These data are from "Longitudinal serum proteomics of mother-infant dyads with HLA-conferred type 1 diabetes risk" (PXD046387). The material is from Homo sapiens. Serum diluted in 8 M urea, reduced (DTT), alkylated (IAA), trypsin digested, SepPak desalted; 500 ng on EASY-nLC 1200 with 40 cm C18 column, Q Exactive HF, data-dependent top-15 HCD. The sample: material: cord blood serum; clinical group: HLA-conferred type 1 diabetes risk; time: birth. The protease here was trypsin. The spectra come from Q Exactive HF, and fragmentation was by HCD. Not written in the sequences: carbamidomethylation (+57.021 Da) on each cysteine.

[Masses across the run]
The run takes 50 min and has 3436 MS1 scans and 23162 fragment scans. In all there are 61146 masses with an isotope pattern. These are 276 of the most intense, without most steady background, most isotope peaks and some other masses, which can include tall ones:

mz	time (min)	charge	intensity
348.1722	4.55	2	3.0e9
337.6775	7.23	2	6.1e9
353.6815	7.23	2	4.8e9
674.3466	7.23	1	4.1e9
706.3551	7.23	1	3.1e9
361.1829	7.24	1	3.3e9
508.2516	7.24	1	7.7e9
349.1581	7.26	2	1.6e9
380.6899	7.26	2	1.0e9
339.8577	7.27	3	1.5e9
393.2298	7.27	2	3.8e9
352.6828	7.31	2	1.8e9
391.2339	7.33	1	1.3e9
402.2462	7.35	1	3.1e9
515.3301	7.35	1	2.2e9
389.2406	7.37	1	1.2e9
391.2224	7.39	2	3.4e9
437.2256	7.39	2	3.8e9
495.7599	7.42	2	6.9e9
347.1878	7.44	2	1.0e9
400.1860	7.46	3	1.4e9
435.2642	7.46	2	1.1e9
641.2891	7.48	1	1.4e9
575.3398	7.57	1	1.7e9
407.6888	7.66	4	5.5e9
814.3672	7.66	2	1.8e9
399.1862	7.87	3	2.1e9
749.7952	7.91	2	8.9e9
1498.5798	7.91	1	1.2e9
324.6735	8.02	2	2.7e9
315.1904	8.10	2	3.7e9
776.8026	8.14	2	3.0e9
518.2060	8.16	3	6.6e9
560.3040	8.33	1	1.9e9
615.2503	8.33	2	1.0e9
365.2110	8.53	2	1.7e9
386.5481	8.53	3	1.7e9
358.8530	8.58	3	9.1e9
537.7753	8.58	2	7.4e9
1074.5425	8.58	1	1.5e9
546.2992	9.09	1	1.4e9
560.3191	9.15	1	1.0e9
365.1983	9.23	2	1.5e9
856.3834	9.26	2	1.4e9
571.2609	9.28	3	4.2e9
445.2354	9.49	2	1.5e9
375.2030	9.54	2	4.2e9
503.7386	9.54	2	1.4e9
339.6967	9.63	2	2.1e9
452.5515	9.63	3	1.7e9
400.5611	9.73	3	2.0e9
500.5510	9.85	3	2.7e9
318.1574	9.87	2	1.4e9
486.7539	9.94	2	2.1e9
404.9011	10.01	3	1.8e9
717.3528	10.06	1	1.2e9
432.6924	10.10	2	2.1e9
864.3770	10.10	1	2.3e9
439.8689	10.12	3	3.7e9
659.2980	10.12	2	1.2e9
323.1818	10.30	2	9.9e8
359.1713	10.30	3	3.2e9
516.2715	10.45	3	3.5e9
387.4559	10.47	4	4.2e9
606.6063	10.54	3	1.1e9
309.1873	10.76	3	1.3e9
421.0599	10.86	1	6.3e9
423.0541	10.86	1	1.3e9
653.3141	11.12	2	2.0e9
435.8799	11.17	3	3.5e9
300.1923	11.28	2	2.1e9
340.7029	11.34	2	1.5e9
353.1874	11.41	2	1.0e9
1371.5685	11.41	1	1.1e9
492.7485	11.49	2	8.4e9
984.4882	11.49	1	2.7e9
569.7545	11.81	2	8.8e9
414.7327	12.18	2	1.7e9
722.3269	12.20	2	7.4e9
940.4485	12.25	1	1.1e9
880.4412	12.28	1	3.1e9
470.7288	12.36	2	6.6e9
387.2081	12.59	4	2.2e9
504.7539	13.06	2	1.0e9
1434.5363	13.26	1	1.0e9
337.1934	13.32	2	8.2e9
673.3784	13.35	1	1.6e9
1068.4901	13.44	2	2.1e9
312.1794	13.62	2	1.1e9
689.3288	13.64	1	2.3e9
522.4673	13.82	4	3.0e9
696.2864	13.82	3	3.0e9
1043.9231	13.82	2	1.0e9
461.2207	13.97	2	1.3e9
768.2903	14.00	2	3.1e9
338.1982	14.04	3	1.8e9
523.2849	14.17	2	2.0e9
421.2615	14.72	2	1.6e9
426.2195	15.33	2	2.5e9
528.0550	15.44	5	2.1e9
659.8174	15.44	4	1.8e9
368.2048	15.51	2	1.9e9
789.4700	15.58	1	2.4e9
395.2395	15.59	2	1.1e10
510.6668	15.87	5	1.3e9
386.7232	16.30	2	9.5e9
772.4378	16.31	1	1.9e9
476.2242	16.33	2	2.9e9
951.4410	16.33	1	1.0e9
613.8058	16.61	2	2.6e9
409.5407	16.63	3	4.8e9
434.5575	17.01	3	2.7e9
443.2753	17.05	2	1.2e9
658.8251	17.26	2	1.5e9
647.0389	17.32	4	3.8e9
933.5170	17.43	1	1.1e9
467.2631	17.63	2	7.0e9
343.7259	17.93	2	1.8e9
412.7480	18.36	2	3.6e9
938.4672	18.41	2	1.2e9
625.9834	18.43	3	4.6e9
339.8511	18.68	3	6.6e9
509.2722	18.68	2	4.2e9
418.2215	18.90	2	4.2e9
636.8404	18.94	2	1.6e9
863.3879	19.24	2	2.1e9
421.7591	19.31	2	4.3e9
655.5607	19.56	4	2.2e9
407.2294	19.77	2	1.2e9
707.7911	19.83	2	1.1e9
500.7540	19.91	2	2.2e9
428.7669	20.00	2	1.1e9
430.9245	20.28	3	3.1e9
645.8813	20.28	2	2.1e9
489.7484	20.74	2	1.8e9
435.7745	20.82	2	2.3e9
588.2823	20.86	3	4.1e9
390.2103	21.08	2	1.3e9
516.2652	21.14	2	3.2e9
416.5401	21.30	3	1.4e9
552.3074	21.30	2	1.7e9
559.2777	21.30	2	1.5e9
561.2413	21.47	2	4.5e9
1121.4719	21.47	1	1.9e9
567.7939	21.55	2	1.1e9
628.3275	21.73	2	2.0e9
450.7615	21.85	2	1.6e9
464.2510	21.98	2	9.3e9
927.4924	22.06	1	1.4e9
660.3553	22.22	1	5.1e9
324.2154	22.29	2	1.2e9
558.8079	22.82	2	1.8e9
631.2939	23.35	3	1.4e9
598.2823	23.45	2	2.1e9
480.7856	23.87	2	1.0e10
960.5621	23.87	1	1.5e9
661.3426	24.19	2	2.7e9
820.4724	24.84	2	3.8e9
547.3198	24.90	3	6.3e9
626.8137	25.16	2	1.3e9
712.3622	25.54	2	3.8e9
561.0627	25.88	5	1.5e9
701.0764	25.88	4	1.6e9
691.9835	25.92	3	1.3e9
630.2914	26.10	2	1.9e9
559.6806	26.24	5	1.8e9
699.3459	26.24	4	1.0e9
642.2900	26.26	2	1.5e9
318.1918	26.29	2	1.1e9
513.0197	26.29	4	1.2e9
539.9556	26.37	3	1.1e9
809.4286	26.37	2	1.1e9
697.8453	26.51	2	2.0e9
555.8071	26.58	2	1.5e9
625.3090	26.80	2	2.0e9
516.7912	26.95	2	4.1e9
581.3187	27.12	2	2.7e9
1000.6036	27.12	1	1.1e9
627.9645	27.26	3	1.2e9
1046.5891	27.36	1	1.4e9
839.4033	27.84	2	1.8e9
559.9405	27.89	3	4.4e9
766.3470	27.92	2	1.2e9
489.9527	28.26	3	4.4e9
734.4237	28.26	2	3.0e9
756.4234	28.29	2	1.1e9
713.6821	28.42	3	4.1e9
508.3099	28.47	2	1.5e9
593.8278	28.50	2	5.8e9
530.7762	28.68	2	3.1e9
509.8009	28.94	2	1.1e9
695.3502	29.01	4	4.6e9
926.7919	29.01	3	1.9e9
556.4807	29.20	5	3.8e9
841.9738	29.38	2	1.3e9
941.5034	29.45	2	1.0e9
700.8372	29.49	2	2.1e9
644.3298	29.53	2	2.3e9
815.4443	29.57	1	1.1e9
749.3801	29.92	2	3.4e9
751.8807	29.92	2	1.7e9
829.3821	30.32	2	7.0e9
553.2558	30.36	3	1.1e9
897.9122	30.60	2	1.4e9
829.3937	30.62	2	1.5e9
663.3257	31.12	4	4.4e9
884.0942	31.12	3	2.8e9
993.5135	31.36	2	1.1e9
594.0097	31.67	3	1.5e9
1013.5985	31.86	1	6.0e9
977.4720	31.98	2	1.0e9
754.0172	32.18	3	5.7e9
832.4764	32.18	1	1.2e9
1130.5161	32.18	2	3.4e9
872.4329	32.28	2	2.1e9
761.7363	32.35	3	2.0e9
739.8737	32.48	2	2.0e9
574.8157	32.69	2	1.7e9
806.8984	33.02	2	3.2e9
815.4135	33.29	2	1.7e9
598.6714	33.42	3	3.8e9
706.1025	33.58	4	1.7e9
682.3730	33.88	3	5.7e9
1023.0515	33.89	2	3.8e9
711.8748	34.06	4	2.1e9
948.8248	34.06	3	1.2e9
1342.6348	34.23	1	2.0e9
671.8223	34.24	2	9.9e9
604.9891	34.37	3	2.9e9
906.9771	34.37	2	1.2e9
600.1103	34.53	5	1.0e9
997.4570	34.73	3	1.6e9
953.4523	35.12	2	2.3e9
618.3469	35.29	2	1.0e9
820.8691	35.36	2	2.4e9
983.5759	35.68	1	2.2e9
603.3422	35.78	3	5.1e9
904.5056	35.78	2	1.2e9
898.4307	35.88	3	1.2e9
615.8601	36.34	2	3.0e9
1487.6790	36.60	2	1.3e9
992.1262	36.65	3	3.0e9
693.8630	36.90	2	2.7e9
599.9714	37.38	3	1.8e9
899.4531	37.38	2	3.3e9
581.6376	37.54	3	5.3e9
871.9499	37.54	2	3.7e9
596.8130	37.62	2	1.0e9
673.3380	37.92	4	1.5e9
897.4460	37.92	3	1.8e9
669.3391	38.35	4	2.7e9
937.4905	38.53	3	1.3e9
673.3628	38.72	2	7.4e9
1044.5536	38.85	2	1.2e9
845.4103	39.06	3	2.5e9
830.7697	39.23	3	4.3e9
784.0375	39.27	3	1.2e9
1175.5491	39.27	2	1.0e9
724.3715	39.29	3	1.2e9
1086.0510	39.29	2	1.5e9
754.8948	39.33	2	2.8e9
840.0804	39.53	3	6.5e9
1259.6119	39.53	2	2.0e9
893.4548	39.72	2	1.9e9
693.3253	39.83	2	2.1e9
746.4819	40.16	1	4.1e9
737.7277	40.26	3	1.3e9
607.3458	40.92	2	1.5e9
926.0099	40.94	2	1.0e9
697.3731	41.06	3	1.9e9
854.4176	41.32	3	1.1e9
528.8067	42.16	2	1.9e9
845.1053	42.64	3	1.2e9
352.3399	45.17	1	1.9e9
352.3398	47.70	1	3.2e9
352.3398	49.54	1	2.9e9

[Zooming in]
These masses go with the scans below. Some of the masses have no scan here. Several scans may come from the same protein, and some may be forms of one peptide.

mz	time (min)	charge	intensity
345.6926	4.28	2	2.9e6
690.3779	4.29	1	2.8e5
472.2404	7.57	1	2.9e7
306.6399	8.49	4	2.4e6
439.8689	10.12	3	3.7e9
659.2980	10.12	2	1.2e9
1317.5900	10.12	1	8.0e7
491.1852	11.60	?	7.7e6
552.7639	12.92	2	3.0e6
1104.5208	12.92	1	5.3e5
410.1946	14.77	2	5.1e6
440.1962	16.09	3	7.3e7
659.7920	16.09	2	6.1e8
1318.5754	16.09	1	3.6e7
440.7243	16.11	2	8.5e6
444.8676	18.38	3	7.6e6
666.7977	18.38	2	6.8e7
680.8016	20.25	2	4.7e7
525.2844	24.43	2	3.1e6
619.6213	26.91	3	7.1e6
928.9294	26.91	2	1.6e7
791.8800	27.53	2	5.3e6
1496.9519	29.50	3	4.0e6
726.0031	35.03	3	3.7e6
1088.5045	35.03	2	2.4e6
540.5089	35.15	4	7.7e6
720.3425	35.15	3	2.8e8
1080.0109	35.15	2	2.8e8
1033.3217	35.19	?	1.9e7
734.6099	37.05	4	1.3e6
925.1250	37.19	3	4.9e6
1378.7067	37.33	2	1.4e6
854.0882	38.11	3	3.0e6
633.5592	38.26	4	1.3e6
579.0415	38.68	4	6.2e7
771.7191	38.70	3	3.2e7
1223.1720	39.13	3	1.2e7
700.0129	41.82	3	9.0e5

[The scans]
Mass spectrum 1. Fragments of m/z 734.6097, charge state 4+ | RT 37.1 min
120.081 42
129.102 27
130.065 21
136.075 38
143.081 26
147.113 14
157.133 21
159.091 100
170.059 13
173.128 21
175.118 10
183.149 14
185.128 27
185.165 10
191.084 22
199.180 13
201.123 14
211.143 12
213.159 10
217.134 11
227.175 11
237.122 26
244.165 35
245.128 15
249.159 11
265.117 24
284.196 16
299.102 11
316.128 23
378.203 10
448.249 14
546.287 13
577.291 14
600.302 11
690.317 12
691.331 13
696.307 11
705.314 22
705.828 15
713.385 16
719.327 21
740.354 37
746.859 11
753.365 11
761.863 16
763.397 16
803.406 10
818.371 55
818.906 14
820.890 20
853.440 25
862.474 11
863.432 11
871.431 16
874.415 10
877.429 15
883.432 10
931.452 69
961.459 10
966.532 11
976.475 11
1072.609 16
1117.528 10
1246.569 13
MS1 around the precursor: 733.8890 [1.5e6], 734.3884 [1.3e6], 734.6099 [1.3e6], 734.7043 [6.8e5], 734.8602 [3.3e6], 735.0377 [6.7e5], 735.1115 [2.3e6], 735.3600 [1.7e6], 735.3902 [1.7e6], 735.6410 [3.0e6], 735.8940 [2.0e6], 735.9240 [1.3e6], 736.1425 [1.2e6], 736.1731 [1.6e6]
Marked peaks:
120.081 immonium F
129.102 y1-H2O
147.113 y1
159.091 immonium W
191.084 a2
818.371 b8
931.452 b9
1117.528 b10
1246.569 b11
Proposed peptide: SMGGKEDLIWELLNQAQEHFGK[Hex]DK, unlikely, 35%

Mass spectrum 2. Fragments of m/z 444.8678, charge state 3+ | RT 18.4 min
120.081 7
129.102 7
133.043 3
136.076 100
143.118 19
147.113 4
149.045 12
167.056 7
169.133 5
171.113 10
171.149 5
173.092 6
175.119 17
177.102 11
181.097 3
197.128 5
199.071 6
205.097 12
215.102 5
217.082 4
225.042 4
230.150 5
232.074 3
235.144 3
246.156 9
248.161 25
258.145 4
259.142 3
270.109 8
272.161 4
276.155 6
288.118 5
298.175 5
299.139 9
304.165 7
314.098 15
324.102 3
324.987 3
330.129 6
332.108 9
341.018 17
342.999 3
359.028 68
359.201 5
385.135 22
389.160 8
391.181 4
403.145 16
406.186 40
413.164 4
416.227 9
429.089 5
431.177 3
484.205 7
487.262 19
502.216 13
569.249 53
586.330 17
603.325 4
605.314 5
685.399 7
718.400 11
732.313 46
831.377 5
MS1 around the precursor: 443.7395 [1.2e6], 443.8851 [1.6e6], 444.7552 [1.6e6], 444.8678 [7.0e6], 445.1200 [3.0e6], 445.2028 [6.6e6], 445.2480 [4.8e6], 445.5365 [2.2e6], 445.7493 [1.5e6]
Marked peaks:
133.043 immonium C(cam)
136.076 immonium Y
143.118 int(AV-CO)
171.113 int(AV)
173.092 int(TA)
175.119 y1
199.071 int(DT-H2O)
215.102 b2
217.082 int(DT)
232.074 int(CA)
246.156 y2
270.109 int(DTA-H2O)
272.161 int(TAV)
288.118 int(DTA)
324.102 int(YC)
330.129 b3
389.160 y3-NH3
406.186 y3
413.164 b4-H2O
431.177 b4
484.205 b5-H2O
502.216 b5
569.249 y4
732.313 y5
831.377 y6
Proposed peptide: AE[Methyl]DTAVYYCAR, probable, 85%

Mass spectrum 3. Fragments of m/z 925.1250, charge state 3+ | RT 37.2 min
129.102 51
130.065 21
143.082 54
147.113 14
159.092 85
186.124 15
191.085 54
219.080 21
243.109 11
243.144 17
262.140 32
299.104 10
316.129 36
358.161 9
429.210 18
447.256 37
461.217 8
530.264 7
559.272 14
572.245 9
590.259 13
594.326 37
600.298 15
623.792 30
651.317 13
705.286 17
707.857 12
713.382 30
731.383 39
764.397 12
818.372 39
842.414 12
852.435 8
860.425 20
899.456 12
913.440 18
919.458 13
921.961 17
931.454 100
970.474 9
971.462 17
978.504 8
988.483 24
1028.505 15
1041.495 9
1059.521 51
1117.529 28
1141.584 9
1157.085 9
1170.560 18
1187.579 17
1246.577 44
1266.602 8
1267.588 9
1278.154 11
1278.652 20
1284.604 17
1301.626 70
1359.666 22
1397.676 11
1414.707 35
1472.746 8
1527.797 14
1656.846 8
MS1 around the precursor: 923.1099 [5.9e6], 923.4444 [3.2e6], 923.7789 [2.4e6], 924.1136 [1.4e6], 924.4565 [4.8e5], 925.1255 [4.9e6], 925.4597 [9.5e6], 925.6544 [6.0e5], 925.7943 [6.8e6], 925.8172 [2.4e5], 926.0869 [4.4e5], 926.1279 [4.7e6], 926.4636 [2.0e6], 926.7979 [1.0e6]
Marked peaks:
129.102 y1-H2O
147.113 y1
159.092 immonium W
186.124 int(GK)
191.085 a2
219.080 b2
243.109 int(NQ)
243.144 int(GGK)
262.140 y2
316.129 int(WE)
358.161 int(EDL)
429.210 int(IWE)
447.256 y4
461.217 b5
530.264 y9²⁺
559.272 b10²⁺
572.245 b6-H2O
590.259 b6
594.326 y5
623.792 b11²⁺
651.317 y11²⁺
705.286 b7
707.857 y12²⁺
731.383 y6
764.397 y13²⁺
818.372 b8
842.414 y7-H2O
852.435 y22³⁺
860.425 y7
913.440 b9-H2O
919.458 parent-NH3³⁺
921.961 y15²⁺
931.454 b9
970.474 y8-H2O
971.462 y8-NH3
978.504 y16²⁺
988.483 y8
1059.521 y9
1117.529 b10
1157.085 y19²⁺
1170.560 y10-NH3
1187.579 y10
1246.577 b11
1278.154 y22²⁺
1278.652 y22²⁺ 13C
1284.604 y11-NH3
1301.626 y11
1359.666 b12
1397.676 y12-NH3
1414.707 y12
1472.746 b13
1527.797 y13
1656.846 y14
Proposed peptide: SMGGKEDLIWELLNQAQEHFGKDK, confident, 99%

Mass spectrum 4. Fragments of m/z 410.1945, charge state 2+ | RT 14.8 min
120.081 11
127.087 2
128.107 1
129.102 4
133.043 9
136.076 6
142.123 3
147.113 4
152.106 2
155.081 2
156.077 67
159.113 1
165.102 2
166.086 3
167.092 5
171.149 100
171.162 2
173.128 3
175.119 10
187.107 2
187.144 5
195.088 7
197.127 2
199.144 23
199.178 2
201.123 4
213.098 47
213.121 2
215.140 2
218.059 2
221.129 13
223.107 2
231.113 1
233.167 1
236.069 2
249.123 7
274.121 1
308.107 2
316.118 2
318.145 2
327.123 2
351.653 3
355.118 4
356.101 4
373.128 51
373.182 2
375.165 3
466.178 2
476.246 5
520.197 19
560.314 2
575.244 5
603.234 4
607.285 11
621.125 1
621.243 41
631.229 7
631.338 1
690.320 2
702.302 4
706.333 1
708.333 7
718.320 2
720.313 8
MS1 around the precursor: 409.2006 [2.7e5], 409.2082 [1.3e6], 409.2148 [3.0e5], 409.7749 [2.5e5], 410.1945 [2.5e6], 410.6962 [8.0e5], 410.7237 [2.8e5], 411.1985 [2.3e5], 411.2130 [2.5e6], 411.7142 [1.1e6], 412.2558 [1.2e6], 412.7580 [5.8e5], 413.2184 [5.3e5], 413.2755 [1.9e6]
Marked peaks:
120.081 immonium F
133.043 immonium C(cam)
156.077 y1
171.149 a2
173.128 int(VT-CO)
195.088 y2-H2O
199.144 b2
201.123 int(VT)
213.098 y2
218.059 int(CG)
221.129 int(TF-CO)
231.113 int(TF-H2O)
249.123 int(TF)
308.107 int(FC)
351.653 y6-H2O²⁺
355.118 y3-H2O
373.128 y3
466.178 int(TFCG)
520.197 y4
603.234 y5-H2O
607.285 b5
621.243 y5
702.302 y6-H2O
720.313 y6
Proposed peptide: VVTFCGH, confident, 99%

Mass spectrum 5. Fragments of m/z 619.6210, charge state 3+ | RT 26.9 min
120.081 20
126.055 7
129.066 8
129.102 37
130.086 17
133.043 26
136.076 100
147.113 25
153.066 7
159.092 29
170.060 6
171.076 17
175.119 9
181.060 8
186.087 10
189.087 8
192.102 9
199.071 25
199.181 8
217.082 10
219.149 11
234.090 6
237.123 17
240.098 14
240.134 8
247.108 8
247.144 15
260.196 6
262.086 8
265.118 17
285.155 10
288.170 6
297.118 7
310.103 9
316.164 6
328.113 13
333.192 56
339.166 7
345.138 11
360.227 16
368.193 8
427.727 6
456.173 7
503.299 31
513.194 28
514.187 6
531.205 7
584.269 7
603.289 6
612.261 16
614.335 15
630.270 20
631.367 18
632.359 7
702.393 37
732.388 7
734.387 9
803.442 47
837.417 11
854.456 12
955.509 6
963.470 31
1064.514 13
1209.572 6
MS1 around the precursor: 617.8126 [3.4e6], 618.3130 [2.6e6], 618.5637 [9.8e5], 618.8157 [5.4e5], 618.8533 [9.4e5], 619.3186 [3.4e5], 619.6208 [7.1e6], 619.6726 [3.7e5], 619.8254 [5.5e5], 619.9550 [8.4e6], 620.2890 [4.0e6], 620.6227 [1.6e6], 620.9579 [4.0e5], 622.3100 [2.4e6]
Marked peaks:
129.102 y1-H2O
130.086 y1-NH3
133.043 immonium C(cam)
136.076 immonium Y
147.113 y1
159.092 immonium W
186.087 int(QG)
189.087 a2
199.071 b2-H2O
217.082 b2
234.090 int(TC-CO)
237.123 int(YT-CO)
247.108 int(YT-H2O)
262.086 int(TC)
265.118 int(YT)
285.155 int(QGV)
316.164 y2-NH3
328.113 b3-H2O
333.192 y2
345.138 int(SEQ)
456.173 b4-H2O
503.299 y4
513.194 b5-H2O
531.205 b5
612.261 b6-H2O
614.335 y5-NH3
630.270 b6
702.393 y6
803.442 y7
963.470 y8
1064.514 y9
1209.572 y10-H2O
Proposed peptide: ESEQGVYTCTAQGIWK, confident, 99%

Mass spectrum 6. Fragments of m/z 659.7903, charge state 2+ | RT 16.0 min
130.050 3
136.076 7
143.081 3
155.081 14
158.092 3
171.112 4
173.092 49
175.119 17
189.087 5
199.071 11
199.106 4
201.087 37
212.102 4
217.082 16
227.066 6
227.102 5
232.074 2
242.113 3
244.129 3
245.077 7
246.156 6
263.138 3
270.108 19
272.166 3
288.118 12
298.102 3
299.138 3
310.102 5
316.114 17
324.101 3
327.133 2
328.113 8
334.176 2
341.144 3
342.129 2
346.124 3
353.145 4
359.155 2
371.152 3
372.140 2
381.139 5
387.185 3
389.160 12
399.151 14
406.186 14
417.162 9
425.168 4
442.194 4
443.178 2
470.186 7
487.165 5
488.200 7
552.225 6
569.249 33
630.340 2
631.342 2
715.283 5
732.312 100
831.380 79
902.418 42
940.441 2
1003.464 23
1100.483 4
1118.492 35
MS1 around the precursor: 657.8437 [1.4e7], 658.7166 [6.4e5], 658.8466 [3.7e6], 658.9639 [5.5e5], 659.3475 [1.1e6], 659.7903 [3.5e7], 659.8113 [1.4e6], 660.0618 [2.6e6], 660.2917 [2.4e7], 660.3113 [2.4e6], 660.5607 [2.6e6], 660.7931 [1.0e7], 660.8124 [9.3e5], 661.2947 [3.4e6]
Against scan 2, the neutral mass is about 14.02 Da lighter. Recurring here: scan 2's y1, y2, y3, y4, y5 and y6. Moved by the same mass: scan 2's b2 to 201.087, b3 to 316.114, b4 to 417.162, b5 to 488.200.
Marked peaks:
136.076 immonium Y
158.092 y1-NH3
171.112 int(AV)
173.092 a2
175.119 y1
189.087 int(DT-CO)
199.071 int(DT-H2O)
201.087 b2
217.082 int(DT)
227.066 int(ED-H2O)
232.074 int(CA)
245.077 int(ED)
246.156 y2
263.138 int(VY)
288.118 a3
298.102 b3-H2O
299.138 int(YY-CO)
316.114 b3
324.101 int(YC)
327.133 int(YY)
328.113 int(EDT-H2O)
334.176 int(AVY)
346.124 int(EDT)
387.185 int(DTAV)
389.160 y3-NH3
399.151 b4-H2O
406.186 y3
417.162 b4
470.186 b5-H2O
487.165 int(YYC)
488.200 b5
552.225 y4-NH3
569.249 y4
715.283 y5-NH3
732.312 y5
831.380 y6
902.418 y7
1003.464 y8
1100.483 y9-H2O
1118.492 y9
Proposed peptide: AEDTAVYYCAR, confident, 99%

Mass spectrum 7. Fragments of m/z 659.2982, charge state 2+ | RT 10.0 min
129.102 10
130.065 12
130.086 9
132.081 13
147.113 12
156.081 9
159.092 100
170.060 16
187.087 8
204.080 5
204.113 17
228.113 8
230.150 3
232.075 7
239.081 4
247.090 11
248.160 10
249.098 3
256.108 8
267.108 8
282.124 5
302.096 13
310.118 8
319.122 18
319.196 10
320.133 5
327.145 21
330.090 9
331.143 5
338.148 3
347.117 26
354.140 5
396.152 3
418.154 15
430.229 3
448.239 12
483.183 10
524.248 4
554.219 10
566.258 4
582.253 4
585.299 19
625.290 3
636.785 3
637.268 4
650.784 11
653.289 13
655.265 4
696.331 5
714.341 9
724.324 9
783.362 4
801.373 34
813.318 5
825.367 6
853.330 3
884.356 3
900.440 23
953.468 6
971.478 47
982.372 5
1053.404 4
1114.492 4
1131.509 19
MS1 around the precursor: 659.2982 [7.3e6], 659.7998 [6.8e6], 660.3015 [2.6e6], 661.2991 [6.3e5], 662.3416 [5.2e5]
Marked peaks:
129.102 y1-H2O
130.086 y1-NH3
147.113 y1
159.092 immonium W
204.080 int(CA-CO)
230.150 y2-H2O
232.075 int(CA)
248.160 y2
249.098 int(EH-H2O)
267.108 int(EH)
319.122 a2
319.196 y3
320.133 int(HEA-H2O)
331.143 int(CAV)
338.148 int(HEA)
347.117 b2
354.140 int(SEH)
396.152 int(EHE)
418.154 b3
430.229 y4-H2O
448.239 y4
483.183 int(SEHE)
566.258 y10²⁺
585.299 y5
650.784 parent-NH3²⁺
696.331 y6-H2O
714.341 y6
783.362 y7-H2O
801.373 y7
900.440 y8
953.468 y9-H2O
971.478 y9
1114.492 y10-NH3
1131.509 y10
Proposed peptide: WCAVSEHEATK, confident, 99%

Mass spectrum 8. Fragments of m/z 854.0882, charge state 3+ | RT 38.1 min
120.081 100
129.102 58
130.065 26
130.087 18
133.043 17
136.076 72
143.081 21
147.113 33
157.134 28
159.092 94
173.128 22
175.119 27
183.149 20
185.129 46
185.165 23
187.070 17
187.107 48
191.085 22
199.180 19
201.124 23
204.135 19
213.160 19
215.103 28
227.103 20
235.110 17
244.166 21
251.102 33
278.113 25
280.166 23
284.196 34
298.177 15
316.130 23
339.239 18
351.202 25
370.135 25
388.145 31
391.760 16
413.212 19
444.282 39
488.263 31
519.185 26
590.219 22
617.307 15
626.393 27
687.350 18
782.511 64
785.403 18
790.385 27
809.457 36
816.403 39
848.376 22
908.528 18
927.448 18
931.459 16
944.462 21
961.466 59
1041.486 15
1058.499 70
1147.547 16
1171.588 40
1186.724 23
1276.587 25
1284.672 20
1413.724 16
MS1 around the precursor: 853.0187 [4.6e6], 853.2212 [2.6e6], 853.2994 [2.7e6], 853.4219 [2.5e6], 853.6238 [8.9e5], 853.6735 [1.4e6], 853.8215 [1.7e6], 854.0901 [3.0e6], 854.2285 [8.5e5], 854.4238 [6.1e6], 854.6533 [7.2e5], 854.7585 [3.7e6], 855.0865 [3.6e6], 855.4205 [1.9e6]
Marked peaks:
120.081 immonium F
129.102 y1-H2O
130.087 y1-NH3
147.113 y1
159.092 immonium W
187.107 y2-NH3
204.135 y2
351.202 y3
413.212 b5-CH4SO
488.263 y4
617.307 y5
816.403 y7
848.376 b8
944.462 y8
961.466 b9
1041.486 y9-NH3
1058.499 y9
1147.547 b10
1171.588 y10
1276.587 b11
1284.672 y11
1413.724 y12
Proposed peptide: SM[Oxidation]GGKED[Methyl]LIWELLNQAQEHFGK, unlikely, 35%; alternatively SM[Oxidation]GGKE[Methyl]DLIWELLNQAQEHFGK, unlikely, 30%; alternatively SM[Oxidation]GGK[Methyl]EDLIWELLNQAQEHFGK, unlikely, 20%

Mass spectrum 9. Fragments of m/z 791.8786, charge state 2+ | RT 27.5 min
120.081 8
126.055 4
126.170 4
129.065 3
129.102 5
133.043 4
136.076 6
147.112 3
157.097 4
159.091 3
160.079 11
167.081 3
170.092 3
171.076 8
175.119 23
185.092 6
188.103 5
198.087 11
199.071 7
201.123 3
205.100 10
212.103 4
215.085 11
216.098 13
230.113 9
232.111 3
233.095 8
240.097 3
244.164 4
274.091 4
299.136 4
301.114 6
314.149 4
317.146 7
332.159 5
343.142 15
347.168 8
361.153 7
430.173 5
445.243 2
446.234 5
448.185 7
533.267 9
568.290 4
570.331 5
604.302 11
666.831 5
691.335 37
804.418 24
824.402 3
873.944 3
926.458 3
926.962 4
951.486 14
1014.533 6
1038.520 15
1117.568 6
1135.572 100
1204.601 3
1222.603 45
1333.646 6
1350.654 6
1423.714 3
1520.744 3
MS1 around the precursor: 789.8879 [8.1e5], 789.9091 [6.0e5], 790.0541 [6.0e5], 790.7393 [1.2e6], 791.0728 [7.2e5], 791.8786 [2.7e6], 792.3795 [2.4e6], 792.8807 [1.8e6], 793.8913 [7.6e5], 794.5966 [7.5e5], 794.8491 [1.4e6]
Marked peaks:
120.081 immonium F
129.102 int(VG-CO)
157.097 int(VG)
167.081 int(SP-H2O)
175.119 y1
185.092 int(SP)
188.103 int(QS-CO)
198.087 int(QS-H2O)
201.123 int(SL)
205.100 a2
212.103 int(TQ-H2O)
215.085 b2-H2O
216.098 int(QS)
230.113 int(TQ)
233.095 b2
299.136 int(TQS-H2O)
314.149 int(SPF-H2O)
317.146 int(TQS)
332.159 int(SPF)
343.142 b3-H2O
347.168 y3
361.153 b3
430.173 b4-H2O
445.243 int(PFSL)
446.234 y4
448.185 b4
533.267 y5
568.290 y11²⁺
604.302 y6
666.831 y13-H2O²⁺
691.335 y7
804.418 y8
1038.520 y10
1117.568 y11-H2O
1135.572 y11
1204.601 y12-H2O
1222.603 y12
1333.646 y13-NH3
1350.654 y13
Proposed peptide: MTQSPFSLSASVGDR, probable, 90%; alternatively MTQSPSFLSASVGDR, unlikely, 10%

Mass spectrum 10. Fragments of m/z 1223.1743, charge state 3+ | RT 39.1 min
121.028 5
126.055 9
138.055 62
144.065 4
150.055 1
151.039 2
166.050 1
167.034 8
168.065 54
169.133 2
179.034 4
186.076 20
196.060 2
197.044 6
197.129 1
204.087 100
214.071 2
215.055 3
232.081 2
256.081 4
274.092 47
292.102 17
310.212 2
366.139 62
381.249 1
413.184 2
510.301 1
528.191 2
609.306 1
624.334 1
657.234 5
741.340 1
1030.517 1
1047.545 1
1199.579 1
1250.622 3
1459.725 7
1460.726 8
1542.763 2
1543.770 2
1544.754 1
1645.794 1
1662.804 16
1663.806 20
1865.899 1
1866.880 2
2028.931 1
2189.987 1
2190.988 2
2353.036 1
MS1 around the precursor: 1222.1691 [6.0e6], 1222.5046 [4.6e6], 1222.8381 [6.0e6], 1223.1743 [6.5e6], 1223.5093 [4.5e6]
Marked peaks: no ion series assigned
Proposed peptide: none found

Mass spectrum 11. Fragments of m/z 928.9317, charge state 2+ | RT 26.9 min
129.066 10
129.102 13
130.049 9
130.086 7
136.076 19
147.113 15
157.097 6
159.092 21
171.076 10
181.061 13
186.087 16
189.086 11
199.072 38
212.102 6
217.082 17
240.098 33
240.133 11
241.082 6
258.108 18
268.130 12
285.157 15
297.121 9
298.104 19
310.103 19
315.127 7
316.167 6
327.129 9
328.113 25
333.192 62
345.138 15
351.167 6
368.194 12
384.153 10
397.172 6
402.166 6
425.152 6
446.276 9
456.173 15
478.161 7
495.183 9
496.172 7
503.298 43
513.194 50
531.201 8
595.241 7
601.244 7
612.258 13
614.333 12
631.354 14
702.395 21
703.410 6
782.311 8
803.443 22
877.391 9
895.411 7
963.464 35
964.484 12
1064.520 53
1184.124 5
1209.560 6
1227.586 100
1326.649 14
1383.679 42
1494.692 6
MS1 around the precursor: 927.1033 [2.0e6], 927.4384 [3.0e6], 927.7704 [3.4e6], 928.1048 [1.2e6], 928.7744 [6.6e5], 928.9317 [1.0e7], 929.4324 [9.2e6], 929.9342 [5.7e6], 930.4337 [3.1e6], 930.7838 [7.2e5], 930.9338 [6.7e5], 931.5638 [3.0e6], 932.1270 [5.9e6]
Same neutral mass as scan 5, in a different charge state and at about the same time. Shared peaks include scan 5's b5, y1, y2, y4, y6, y7, y8 and y9.
Marked peaks:
129.102 y1-H2O
130.086 y1-NH3
136.076 immonium Y
147.113 y1
157.097 int(GV)
159.092 immonium W
186.087 int(QG)
189.086 a2
199.072 b2-H2O
217.082 b2
240.098 int(EQ-H2O)
258.108 int(EQ)
285.157 int(QGV)
297.121 int(EQG-H2O)
315.127 int(EQG)
316.167 y2-NH3
327.129 int(SEQ-H2O)
328.113 b3-H2O
333.192 y2
345.138 int(SEQ)
425.152 int(YTC)
446.276 y3
456.173 b4-H2O
503.298 y4
513.194 b5-H2O
531.201 b5
612.258 b6-H2O
614.333 y5-NH3
631.354 y5
702.395 y6
803.443 y7
963.464 y8
1064.520 y9
1209.560 y10-H2O
1227.586 y10
1326.649 y11
1383.679 y12
1494.692 y13-NH3
Proposed peptide: ESEQGVYTCTAQGIWK, confident, 99%

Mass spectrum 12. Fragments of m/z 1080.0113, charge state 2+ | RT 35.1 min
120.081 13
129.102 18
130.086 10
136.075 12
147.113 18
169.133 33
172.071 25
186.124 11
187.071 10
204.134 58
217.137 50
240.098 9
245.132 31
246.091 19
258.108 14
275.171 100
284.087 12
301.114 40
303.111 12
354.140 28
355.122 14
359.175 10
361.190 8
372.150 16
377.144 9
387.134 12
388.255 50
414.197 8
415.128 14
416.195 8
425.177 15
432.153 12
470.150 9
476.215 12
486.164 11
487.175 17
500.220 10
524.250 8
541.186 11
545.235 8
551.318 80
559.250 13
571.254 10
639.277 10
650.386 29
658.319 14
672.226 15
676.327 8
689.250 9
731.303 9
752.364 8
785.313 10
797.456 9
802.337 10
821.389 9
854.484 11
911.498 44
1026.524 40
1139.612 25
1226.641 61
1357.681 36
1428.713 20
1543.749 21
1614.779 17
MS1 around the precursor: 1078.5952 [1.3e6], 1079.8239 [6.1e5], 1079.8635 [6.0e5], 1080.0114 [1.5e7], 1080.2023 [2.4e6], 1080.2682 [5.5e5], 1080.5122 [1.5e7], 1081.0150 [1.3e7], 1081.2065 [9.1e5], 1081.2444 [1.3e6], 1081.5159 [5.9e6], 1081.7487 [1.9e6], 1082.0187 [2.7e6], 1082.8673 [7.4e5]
Marked peaks:
120.081 immonium F
129.102 y1-H2O
130.086 y1-NH3
136.075 immonium Y
147.113 y1
172.071 int(NG)
186.124 y2-H2O
187.071 int(GE)
204.134 y2
217.137 a2
240.098 int(GEA-H2O)
245.132 b2
246.091 int(MN)
258.108 int(GEA)
275.171 y3
301.114 int(NGE)
303.111 int(MNG)
359.175 b3
372.150 int(NGEA)
377.144 int(DGGF)
388.255 y4
416.195 b4
432.153 int(MNGE)
545.235 b5
551.318 y5
650.386 y6
731.303 b7
785.313 b8-NH3
797.456 y7
802.337 b8
854.484 y8
911.498 y9
1026.524 y10
1139.612 y11
1226.641 y12
1357.681 y13
1428.713 y14
1543.749 y15
1614.779 y16
Proposed peptide: IMNGEADAMSLDGGFVYIAGK, confident, 99%

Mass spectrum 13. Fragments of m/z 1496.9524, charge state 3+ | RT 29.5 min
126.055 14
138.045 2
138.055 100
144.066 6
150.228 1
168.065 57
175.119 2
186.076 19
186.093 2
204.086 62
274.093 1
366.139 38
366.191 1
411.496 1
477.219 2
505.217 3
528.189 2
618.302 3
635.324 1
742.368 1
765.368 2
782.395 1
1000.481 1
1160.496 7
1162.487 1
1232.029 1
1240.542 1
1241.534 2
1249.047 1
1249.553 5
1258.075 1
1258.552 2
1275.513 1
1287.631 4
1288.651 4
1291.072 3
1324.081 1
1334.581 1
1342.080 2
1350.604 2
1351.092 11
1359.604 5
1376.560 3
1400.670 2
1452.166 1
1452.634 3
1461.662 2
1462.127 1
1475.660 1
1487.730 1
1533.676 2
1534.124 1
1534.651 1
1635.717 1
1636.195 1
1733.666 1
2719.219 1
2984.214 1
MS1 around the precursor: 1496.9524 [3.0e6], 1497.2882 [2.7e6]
Marked peaks:
138.055 ox HexNAc fragment
144.066 ox HexNAc fragment
168.065 ox HexNAc-2H2O
175.119 y1
186.076 ox HexNAc-H2O
204.086 ox HexNAc
366.139 ox HexHexNAc
505.217 b4-NH3
528.189 ox Hex2HexNAc
618.302 b5-NH3
635.324 b5
742.368 y5
765.368 b6-NH3
782.395 b6
1000.481 y8
1160.496 y9
1162.487 b20-NH3²⁺
1258.075 Y0²⁺
1275.513 y10
1359.604 Y1²⁺
1376.560 y11
1475.660 y12
Proposed peptide: QQQHLFGSNVTDCSGNFCLFR with an N-glycan of about 1972 Da, composition not settled, taking the precursor as the M+2 isotope peak, probable, 90%

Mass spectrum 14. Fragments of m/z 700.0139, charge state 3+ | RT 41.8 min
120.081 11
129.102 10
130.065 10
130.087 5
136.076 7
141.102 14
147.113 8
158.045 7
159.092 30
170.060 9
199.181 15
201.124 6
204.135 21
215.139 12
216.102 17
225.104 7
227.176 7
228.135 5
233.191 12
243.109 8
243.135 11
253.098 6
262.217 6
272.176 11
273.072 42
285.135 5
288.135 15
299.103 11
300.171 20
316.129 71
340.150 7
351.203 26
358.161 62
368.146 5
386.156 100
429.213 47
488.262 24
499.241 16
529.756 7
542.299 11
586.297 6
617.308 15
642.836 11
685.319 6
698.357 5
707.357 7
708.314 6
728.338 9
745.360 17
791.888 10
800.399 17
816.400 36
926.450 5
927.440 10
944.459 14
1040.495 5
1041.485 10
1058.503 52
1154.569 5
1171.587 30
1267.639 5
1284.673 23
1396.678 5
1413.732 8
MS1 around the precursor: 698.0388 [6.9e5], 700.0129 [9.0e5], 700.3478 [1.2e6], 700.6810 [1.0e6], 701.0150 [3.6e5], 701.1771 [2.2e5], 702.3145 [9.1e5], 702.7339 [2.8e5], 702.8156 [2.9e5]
Marked peaks:
120.081 immonium F
129.102 y1-H2O
130.087 y1-NH3
147.113 y1
158.045 b1
159.092 immonium W
199.181 int(LI-CO)
204.135 y2
215.139 int(EL-CO)
227.176 int(LI)
228.135 int(LN)
243.109 int(NQ)
243.135 int(EL)
272.176 int(IW-CO)
273.072 b2
285.135 int(HF)
288.135 int(WE-CO)
300.171 int(IW)
316.129 int(WE)
351.203 y3
358.161 a3
368.146 b3-H2O
386.156 b3
429.213 int(IWE)
488.262 y4
499.241 b4
529.756 y9²⁺
542.299 int(LIWE)
586.297 y10²⁺
617.308 y5
642.836 y11²⁺
685.319 b5
698.357 y12-H2O²⁺
707.357 y12²⁺
728.338 y6-NH3
745.360 y6
791.888 y13-NH3²⁺
800.399 y13²⁺
816.400 y7
926.450 y8-H2O
927.440 b7
944.459 y8
1040.495 y9-H2O
1041.485 y9-NH3
1058.503 y9
1154.569 b9
1171.587 y10
1267.639 y11-NH3
1284.673 y11
1396.678 y12-NH3
Proposed peptide: [Formyl]-EDLIWELLNQAQEHFGK, probable, 90%

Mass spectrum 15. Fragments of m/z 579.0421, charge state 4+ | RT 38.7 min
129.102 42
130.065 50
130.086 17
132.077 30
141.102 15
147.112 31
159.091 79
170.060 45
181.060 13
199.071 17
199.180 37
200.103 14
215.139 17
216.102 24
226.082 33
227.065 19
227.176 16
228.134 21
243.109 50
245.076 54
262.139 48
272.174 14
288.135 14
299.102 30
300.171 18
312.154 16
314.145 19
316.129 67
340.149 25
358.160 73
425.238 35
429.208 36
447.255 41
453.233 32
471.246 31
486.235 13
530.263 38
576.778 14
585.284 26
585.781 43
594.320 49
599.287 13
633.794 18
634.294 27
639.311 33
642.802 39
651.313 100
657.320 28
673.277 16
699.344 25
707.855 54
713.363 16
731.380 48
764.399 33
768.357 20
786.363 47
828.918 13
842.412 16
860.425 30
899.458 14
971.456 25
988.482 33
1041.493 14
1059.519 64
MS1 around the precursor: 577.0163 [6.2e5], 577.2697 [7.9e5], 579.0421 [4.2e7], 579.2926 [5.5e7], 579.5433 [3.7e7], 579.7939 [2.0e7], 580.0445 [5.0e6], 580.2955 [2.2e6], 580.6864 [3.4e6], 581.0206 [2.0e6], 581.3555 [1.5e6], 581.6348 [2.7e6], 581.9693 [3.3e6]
Against scan 3, the neutral mass is about 460.21 Da lighter. The peaks in common include that scan's y6, y7, y8, y9, y9²⁺, y11²⁺, y12²⁺ and y13²⁺. Moved by the same mass: that scan's b7 to 245.076 (b2 here), b8 to 358.160 (b3 here), b9 to 471.246 (b4 here), b10 to 657.320 (b5 here), b11 to 786.363 (b6 here).
Marked peaks:
129.102 y1-H2O
130.086 y1-NH3
147.112 y1
159.091 immonium W
199.180 int(LI-CO)
200.103 int(QA)
227.065 b2-H2O
227.176 int(LI)
228.134 int(LN)
243.109 int(NQ)
245.076 b2
262.139 y2
272.174 int(IW-CO)
288.135 int(WE-CO)
300.171 int(IW)
314.145 int(NQA)
316.129 int(WE)
340.149 b3-H2O
358.160 b3
447.255 y4
453.233 b4-H2O
471.246 b4
486.235 y8-NH3²⁺
530.263 y9²⁺
585.284 y10-H2O²⁺
585.781 y10-NH3²⁺
594.320 y5
639.311 b5-H2O
642.802 y11-NH3²⁺
651.313 y11²⁺
657.320 b5
699.344 y12-NH3²⁺
707.855 y12²⁺
731.380 y6
764.399 y13²⁺
768.357 b6-H2O
786.363 b6
828.918 y14²⁺
842.412 y7-H2O
860.425 y7
971.456 y8-NH3
988.482 y8
1059.519 y9
Proposed peptide: EDLIWELLNQAQEHFGKDK, confident, 99%

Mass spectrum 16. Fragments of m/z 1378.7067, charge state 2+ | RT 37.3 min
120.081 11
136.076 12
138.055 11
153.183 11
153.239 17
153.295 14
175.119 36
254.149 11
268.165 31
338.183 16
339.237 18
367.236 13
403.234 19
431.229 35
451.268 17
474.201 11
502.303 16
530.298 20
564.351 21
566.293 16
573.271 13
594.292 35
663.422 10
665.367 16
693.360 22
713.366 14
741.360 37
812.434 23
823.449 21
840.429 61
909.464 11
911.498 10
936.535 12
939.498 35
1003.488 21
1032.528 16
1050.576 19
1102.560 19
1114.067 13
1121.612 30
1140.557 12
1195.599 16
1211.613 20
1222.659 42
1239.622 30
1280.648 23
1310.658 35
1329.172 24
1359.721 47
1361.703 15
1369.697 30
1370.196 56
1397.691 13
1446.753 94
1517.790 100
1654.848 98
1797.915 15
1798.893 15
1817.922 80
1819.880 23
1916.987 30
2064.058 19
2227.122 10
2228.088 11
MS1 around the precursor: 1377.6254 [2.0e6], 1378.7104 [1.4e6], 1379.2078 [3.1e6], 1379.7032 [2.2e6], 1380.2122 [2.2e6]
Marked peaks:
120.081 immonium F
136.076 immonium Y
175.119 y1
254.149 b3
268.165 int(PGL)
338.183 y2
339.237 a4
367.236 b4
431.229 int(PGLY)
451.268 y3
474.201 int(YYF)
502.303 a5
530.298 b5
564.351 y4
573.271 int(YYFV)
594.292 int(PGLYY)
663.422 y5
665.367 a6
693.360 b6
741.360 int(PGLYYF)
812.434 a7
823.449 y6
840.429 b7
909.464 y15²⁺
911.498 a8
936.535 y7
939.498 b8
1032.528 y17²⁺
1050.576 y8
1102.560 b9
1114.067 y18²⁺
1121.612 y9
1195.599 y19²⁺
1222.659 y10
1239.622 b10
1280.648 y21²⁺
1310.658 b11
1329.172 y22²⁺
1359.721 y11
1369.697 parent-H2O²⁺
1370.196 parent-NH3²⁺
1397.691 b12
1446.753 y12
1517.790 y13
1654.848 y14
1817.922 y15
1916.987 y16
2064.058 y17
2227.122 y18
Proposed peptide: VPGLYYFVYHASHTANLCVLLYR, confident, 99%

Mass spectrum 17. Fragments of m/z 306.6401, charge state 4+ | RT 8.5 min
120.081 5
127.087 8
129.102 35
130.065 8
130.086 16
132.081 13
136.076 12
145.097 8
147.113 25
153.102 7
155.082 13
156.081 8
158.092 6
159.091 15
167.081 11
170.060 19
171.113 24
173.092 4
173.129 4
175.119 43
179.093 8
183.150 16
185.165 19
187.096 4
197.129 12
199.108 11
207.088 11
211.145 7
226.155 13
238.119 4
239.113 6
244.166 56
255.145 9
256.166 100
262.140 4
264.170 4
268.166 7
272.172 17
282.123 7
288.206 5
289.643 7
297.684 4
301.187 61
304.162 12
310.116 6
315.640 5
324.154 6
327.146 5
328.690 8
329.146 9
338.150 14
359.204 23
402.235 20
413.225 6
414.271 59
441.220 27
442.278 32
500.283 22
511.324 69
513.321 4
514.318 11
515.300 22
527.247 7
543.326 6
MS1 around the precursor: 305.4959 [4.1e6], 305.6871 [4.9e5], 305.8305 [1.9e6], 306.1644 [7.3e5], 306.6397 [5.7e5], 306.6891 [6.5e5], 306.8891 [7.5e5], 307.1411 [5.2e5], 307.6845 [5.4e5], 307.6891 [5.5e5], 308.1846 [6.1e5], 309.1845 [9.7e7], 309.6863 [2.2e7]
Marked peaks:
158.092 y1-NH3
159.091 immonium W
175.119 y1
289.643 y4²⁺
304.162 y2
324.154 y5-H2O²⁺
441.220 y3
Proposed peptide: [Formyl]-WCALSHHER, unlikely, 25%; alternatively WCALS[Formyl]HHER, unlikely, 10%

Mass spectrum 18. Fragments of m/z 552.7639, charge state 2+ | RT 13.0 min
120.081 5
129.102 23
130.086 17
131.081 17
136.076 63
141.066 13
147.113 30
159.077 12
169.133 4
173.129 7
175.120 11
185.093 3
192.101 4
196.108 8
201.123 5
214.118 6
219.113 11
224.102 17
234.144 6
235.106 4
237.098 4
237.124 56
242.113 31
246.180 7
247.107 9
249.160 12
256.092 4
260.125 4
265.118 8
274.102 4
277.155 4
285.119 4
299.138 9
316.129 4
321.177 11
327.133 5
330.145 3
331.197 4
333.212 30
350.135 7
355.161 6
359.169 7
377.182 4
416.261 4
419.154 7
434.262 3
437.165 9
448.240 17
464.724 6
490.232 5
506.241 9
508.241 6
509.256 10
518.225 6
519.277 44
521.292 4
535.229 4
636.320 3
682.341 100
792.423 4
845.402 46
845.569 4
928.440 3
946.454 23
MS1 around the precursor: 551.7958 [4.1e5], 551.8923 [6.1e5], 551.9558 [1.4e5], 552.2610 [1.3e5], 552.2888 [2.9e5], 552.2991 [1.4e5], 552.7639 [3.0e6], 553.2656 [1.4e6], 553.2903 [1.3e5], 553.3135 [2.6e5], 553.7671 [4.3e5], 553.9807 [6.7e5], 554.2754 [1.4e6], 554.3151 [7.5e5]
Marked peaks:
129.102 y1-H2O
130.086 y1-NH3
131.081 a2
136.076 immonium Y
141.066 b2-H2O
147.113 y1
159.077 b2
235.106 int(YA)
237.124 int(TY-CO)
242.113 b3-H2O
246.180 y2
247.107 int(TY-H2O)
256.092 int(ADS-H2O)
260.125 b3
265.118 int(TY)
274.102 int(ADS)
299.138 int(YY-CO)
327.133 int(YY)
333.212 y3
350.135 int(YAD)
437.165 int(YADS)
448.240 y4
464.724 y8-H2O²⁺
519.277 y5
682.341 y6
845.402 y7
928.440 y8-H2O
946.454 y8
Proposed peptide: GTTYYADSVK, confident, 99%

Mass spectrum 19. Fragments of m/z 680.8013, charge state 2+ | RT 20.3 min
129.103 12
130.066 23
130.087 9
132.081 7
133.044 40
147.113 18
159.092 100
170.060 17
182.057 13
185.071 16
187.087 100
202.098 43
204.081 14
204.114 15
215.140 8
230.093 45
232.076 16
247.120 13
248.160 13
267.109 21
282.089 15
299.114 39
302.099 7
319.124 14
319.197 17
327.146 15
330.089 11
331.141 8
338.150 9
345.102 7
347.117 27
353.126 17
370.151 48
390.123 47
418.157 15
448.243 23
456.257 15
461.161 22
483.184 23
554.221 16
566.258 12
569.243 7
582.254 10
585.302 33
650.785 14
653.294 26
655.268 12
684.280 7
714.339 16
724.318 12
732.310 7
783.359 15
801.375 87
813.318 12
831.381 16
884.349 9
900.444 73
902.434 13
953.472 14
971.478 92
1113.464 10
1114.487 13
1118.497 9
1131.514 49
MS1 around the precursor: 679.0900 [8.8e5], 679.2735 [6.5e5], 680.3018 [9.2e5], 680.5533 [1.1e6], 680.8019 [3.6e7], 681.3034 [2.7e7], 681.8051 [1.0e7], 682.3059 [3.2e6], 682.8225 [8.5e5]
Against scan 7, this peptide measures about 43.01 Da heavier. Recurring here: scan 7's y4, y5, y6, y7, y8, y9, y10 and y10²⁺. Moved by the same mass: scan 7's b2 to 390.123, b3 to 461.161.
Marked peaks:
129.103 y1-H2O
130.087 y1-NH3
133.044 immonium C(cam)
147.113 y1
159.092 immonium W
202.098 a1
204.081 int(CA-CO)
230.093 b1
232.076 int(CA)
248.160 y2
267.109 int(EH)
319.197 y3
390.123 b2
448.243 y4
461.161 b3
483.184 int(SEHE)
566.258 y10²⁺
585.302 y5
714.339 y6
783.359 y7-H2O
801.375 y7
900.444 y8
953.472 y9-H2O
971.478 y9
1113.464 b9
1114.487 y10-NH3
1131.514 y10
Proposed peptide: [Carbamyl]-WCAVSEHEATK, probable, 90%

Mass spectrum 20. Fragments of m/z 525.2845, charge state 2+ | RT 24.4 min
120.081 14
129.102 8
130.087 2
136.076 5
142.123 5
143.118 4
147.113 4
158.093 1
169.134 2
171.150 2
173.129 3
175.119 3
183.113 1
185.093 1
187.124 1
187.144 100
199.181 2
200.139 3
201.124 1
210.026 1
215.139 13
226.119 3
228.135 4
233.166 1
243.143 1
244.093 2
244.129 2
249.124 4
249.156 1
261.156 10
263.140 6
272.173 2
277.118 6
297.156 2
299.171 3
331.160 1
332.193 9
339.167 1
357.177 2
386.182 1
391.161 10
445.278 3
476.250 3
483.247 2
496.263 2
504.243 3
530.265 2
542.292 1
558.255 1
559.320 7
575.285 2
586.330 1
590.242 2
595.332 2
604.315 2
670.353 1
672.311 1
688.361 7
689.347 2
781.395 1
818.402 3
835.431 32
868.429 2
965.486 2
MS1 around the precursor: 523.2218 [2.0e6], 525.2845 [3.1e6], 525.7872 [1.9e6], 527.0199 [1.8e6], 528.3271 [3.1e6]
Marked peaks:
120.081 immonium F
129.102 y1-H2O
130.087 y1-NH3
147.113 y1
187.144 a2
200.139 int(NL-CO)
215.139 b2
228.135 int(NL)
243.143 y2-H2O
244.093 int(EN)
244.129 y2-NH3
249.124 int(FE-CO)
261.156 y2
277.118 int(FE)
299.171 int(NLA)
332.193 y3
339.167 int(ENL-H2O)
357.177 int(ENL)
391.161 int(FEN)
445.278 y4
504.243 int(IFEN)
542.292 y5-NH3
559.320 y5
670.353 y6-H2O
688.361 y6
818.402 y7-NH3
835.431 y7
Proposed peptide: TIFENLANK, confident, 99%

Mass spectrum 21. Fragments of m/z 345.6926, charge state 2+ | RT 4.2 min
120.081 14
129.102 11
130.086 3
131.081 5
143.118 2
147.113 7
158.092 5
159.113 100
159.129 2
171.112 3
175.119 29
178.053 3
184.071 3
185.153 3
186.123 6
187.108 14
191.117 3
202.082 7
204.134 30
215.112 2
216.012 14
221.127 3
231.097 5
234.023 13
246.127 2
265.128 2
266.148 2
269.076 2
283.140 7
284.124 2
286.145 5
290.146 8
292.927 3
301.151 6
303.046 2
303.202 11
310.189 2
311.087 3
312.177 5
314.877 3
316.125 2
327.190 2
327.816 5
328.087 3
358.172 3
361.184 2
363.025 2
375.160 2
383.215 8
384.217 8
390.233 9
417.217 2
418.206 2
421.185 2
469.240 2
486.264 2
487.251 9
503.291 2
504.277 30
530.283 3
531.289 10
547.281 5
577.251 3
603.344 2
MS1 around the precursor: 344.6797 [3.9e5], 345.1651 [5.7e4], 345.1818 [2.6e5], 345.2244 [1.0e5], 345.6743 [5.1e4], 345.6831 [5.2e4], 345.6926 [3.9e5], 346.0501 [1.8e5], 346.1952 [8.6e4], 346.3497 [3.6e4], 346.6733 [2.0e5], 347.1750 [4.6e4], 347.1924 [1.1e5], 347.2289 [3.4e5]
Marked peaks:
129.102 y1-H2O
130.086 y1-NH3
147.113 y1
159.113 a2
184.071 int(NS-H2O)
186.123 y2-H2O
187.108 b2
202.082 int(NS)
204.134 y2
283.140 b3-H2O
284.124 b3-NH3
301.151 b3
303.202 y3
358.172 int(NSVG)
390.233 y4
469.240 b5-H2O
486.264 y5-H2O
487.251 b5
504.277 y5
603.344 y6
Proposed peptide: SVNSVGK, confident, 99%

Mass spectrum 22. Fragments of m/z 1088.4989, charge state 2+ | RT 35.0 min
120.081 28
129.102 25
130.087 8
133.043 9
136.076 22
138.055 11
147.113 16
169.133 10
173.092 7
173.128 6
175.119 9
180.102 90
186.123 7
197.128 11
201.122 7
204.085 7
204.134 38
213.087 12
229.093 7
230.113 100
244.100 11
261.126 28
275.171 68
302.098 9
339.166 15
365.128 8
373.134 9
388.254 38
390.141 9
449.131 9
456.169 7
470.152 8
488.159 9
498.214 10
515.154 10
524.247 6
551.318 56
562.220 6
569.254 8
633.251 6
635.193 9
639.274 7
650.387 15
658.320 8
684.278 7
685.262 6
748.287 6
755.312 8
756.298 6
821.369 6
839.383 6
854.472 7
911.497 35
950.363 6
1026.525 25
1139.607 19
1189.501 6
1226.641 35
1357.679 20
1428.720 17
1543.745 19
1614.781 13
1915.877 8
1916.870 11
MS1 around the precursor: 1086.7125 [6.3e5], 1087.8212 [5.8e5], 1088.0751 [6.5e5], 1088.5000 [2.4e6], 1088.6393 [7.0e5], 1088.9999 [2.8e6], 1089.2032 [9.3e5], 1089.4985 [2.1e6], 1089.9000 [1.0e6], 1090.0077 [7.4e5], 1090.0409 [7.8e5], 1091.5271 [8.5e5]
Compared with scan 12, the neutral mass is about 16.98 Da heavier. Shared peaks include scan 12's y9, y10, y11, y12, y13, y14, y15 and y16. Moved by the same mass: that scan's b5 to 562.220, b7 to 748.287.
Marked peaks:
120.081 immonium F
129.102 y1-H2O
130.087 y1-NH3
136.076 immonium Y
147.113 y1
173.128 int(SL-CO)
186.123 y2-H2O
197.128 b2-CH4SO
201.122 int(SL)
204.134 y2
261.126 b2
275.171 y3
302.098 int(N[Deamidated]GE)
373.134 int(N[Deamidated]GEA)
388.254 y4
449.131 int(M[Oxidation]N[Deamidated]GE)
551.318 y5
562.220 b5
569.254 b6-CH4SO
633.251 b6
650.387 y6
748.287 b7
854.472 y8
911.497 y9
950.363 b9
1026.525 y10
1139.607 y11
1226.641 y12
1357.679 y13
1428.720 y14
1543.745 y15
1614.781 y16
1915.877 y19
1916.870 y19 13C
Proposed peptide: IM[Oxidation]N[Deamidated]GEADAMSLDGGFVYIAGK, probable, 95%

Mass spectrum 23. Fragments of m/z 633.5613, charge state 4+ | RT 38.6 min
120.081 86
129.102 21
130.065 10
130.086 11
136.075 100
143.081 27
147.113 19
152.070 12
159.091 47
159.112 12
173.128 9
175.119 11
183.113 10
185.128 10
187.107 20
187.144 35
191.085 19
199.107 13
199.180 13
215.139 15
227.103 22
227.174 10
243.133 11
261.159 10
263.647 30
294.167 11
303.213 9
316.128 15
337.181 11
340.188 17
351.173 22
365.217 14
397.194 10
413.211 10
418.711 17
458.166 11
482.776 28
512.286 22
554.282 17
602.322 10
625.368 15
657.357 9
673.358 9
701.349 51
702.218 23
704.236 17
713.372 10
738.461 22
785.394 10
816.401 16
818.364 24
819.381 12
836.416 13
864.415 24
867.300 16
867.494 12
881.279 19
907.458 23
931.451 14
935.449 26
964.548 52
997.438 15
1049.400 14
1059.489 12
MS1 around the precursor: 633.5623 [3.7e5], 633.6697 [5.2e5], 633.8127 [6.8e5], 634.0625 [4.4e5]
Marked peaks:
120.081 immonium F
129.102 y1-H2O
130.086 y1-NH3
147.113 y1
159.091 immonium W
187.107 y2-NH3
191.085 a2
785.394 b14-H2O²⁺
816.401 y7
818.364 b8
931.451 b9
1059.489 y9
Proposed peptide: SMGGKEDLIWELLN[Deamidated]QAQEHFGK, possible, 40%; alternatively SMGGKEDLIWELLNQ[Deamidated]AQEHFGK, unlikely, 15%

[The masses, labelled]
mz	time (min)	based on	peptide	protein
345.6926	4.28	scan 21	SVNSVGK	TF
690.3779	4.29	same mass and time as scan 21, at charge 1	SVNSVGK	TF
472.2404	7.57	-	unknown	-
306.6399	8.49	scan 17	[Formyl]-WCALSHHER (only a guess)	TF, if the peptide is right
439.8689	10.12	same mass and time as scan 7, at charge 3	WCAVSEHEATK	TF
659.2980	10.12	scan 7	WCAVSEHEATK	TF
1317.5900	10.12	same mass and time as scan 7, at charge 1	WCAVSEHEATK	TF
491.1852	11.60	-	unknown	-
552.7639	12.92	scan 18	GTTYYADSVK	Immunoglobulin alpha-2 heavy chain (P0DOX2)
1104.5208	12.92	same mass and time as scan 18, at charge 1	GTTYYADSVK	Immunoglobulin alpha-2 heavy chain (P0DOX2)
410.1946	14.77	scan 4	VVTFCGH	C1QC
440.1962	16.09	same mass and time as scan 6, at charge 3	AEDTAVYYCAR	Immunoglobulin alpha-2 heavy chain (P0DOX2) (or a close relative)
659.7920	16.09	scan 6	AEDTAVYYCAR	Immunoglobulin alpha-2 heavy chain (P0DOX2) (or a close relative)
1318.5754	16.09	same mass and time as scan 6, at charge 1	AEDTAVYYCAR	Immunoglobulin alpha-2 heavy chain (P0DOX2) (or a close relative)
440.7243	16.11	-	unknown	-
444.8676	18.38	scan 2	AE[Methyl]DTAVYYCAR	Immunoglobulin alpha-2 heavy chain (P0DOX2) (or a close relative)
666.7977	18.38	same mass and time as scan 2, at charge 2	AE[Methyl]DTAVYYCAR	Immunoglobulin alpha-2 heavy chain (P0DOX2) (or a close relative)
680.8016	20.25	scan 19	[Carbamyl]-WCAVSEHEATK	TF
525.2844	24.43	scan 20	TIFENLANK	TF
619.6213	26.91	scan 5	ESEQGVYTCTAQGIWK	C1R
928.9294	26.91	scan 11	ESEQGVYTCTAQGIWK	C1R
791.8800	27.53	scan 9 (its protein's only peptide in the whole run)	MTQSPFSLSASVGDR	IGKV1D-43 (rests on one peptide)
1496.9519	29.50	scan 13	QQQHLFGSNVTDCSGNFCLFR, glycosylated (about 1972 Da of glycan, composition uncertain), taking the precursor as the M+2 isotope peak	TF
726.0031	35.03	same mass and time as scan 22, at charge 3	IM[Oxidation]N[Deamidated]GEADAMSLDGGFVYIAGK	TF
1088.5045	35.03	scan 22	IM[Oxidation]N[Deamidated]GEADAMSLDGGFVYIAGK	TF
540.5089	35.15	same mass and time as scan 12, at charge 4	IMNGEADAMSLDGGFVYIAGK	TF
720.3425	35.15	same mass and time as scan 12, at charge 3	IMNGEADAMSLDGGFVYIAGK	TF
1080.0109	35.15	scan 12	IMNGEADAMSLDGGFVYIAGK	TF
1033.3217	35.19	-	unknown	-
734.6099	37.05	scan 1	SMGGKEDLIWELLNQAQEHFGK[Hex]DK (only a guess)	TF, if the peptide is right
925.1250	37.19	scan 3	SMGGKEDLIWELLNQAQEHFGKDK	TF
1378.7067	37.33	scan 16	VPGLYYFVYHASHTANLCVLLYR	C1QC
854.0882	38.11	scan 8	SM[Oxidation]GGKED[Methyl]LIWELLNQAQEHFGK (site uncertain)	TF
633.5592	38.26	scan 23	SMGGKEDLIWELLN[Deamidated]QAQEHFGK (only a guess)	TF, if the peptide is right
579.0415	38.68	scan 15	EDLIWELLNQAQEHFGKDK	TF
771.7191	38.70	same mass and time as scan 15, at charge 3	EDLIWELLNQAQEHFGKDK	TF
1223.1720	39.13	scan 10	unknown	-
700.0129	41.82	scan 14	[Formyl]-EDLIWELLNQAQEHFGK	TF

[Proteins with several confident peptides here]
- Scans 2, 6 and 18: 2 peptides of Immunoglobulin alpha-2 heavy chain (P0DOX2). These scans cover residues 55-64 and 87-97 of its 455 residues. 1 of the peptides could also come from a close relative.
- Scans 3, 7, 8, 12, 13, 14, 15, 19, 20, 21 and 22: 9 peptides of Serotransferrin (TF, P02787). These scans cover residues 27-37, 228-236, 274-297, 378-384, 400-420 and 622-642 of its 698 residues. Scans 1, 17 and 23 may belong here too.
- Scans 4 and 16: 2 peptides of Complement C1q subcomponent subunit C (C1QC, P02747). These scans cover residues 162-184 and 189-195 of its 245 residues.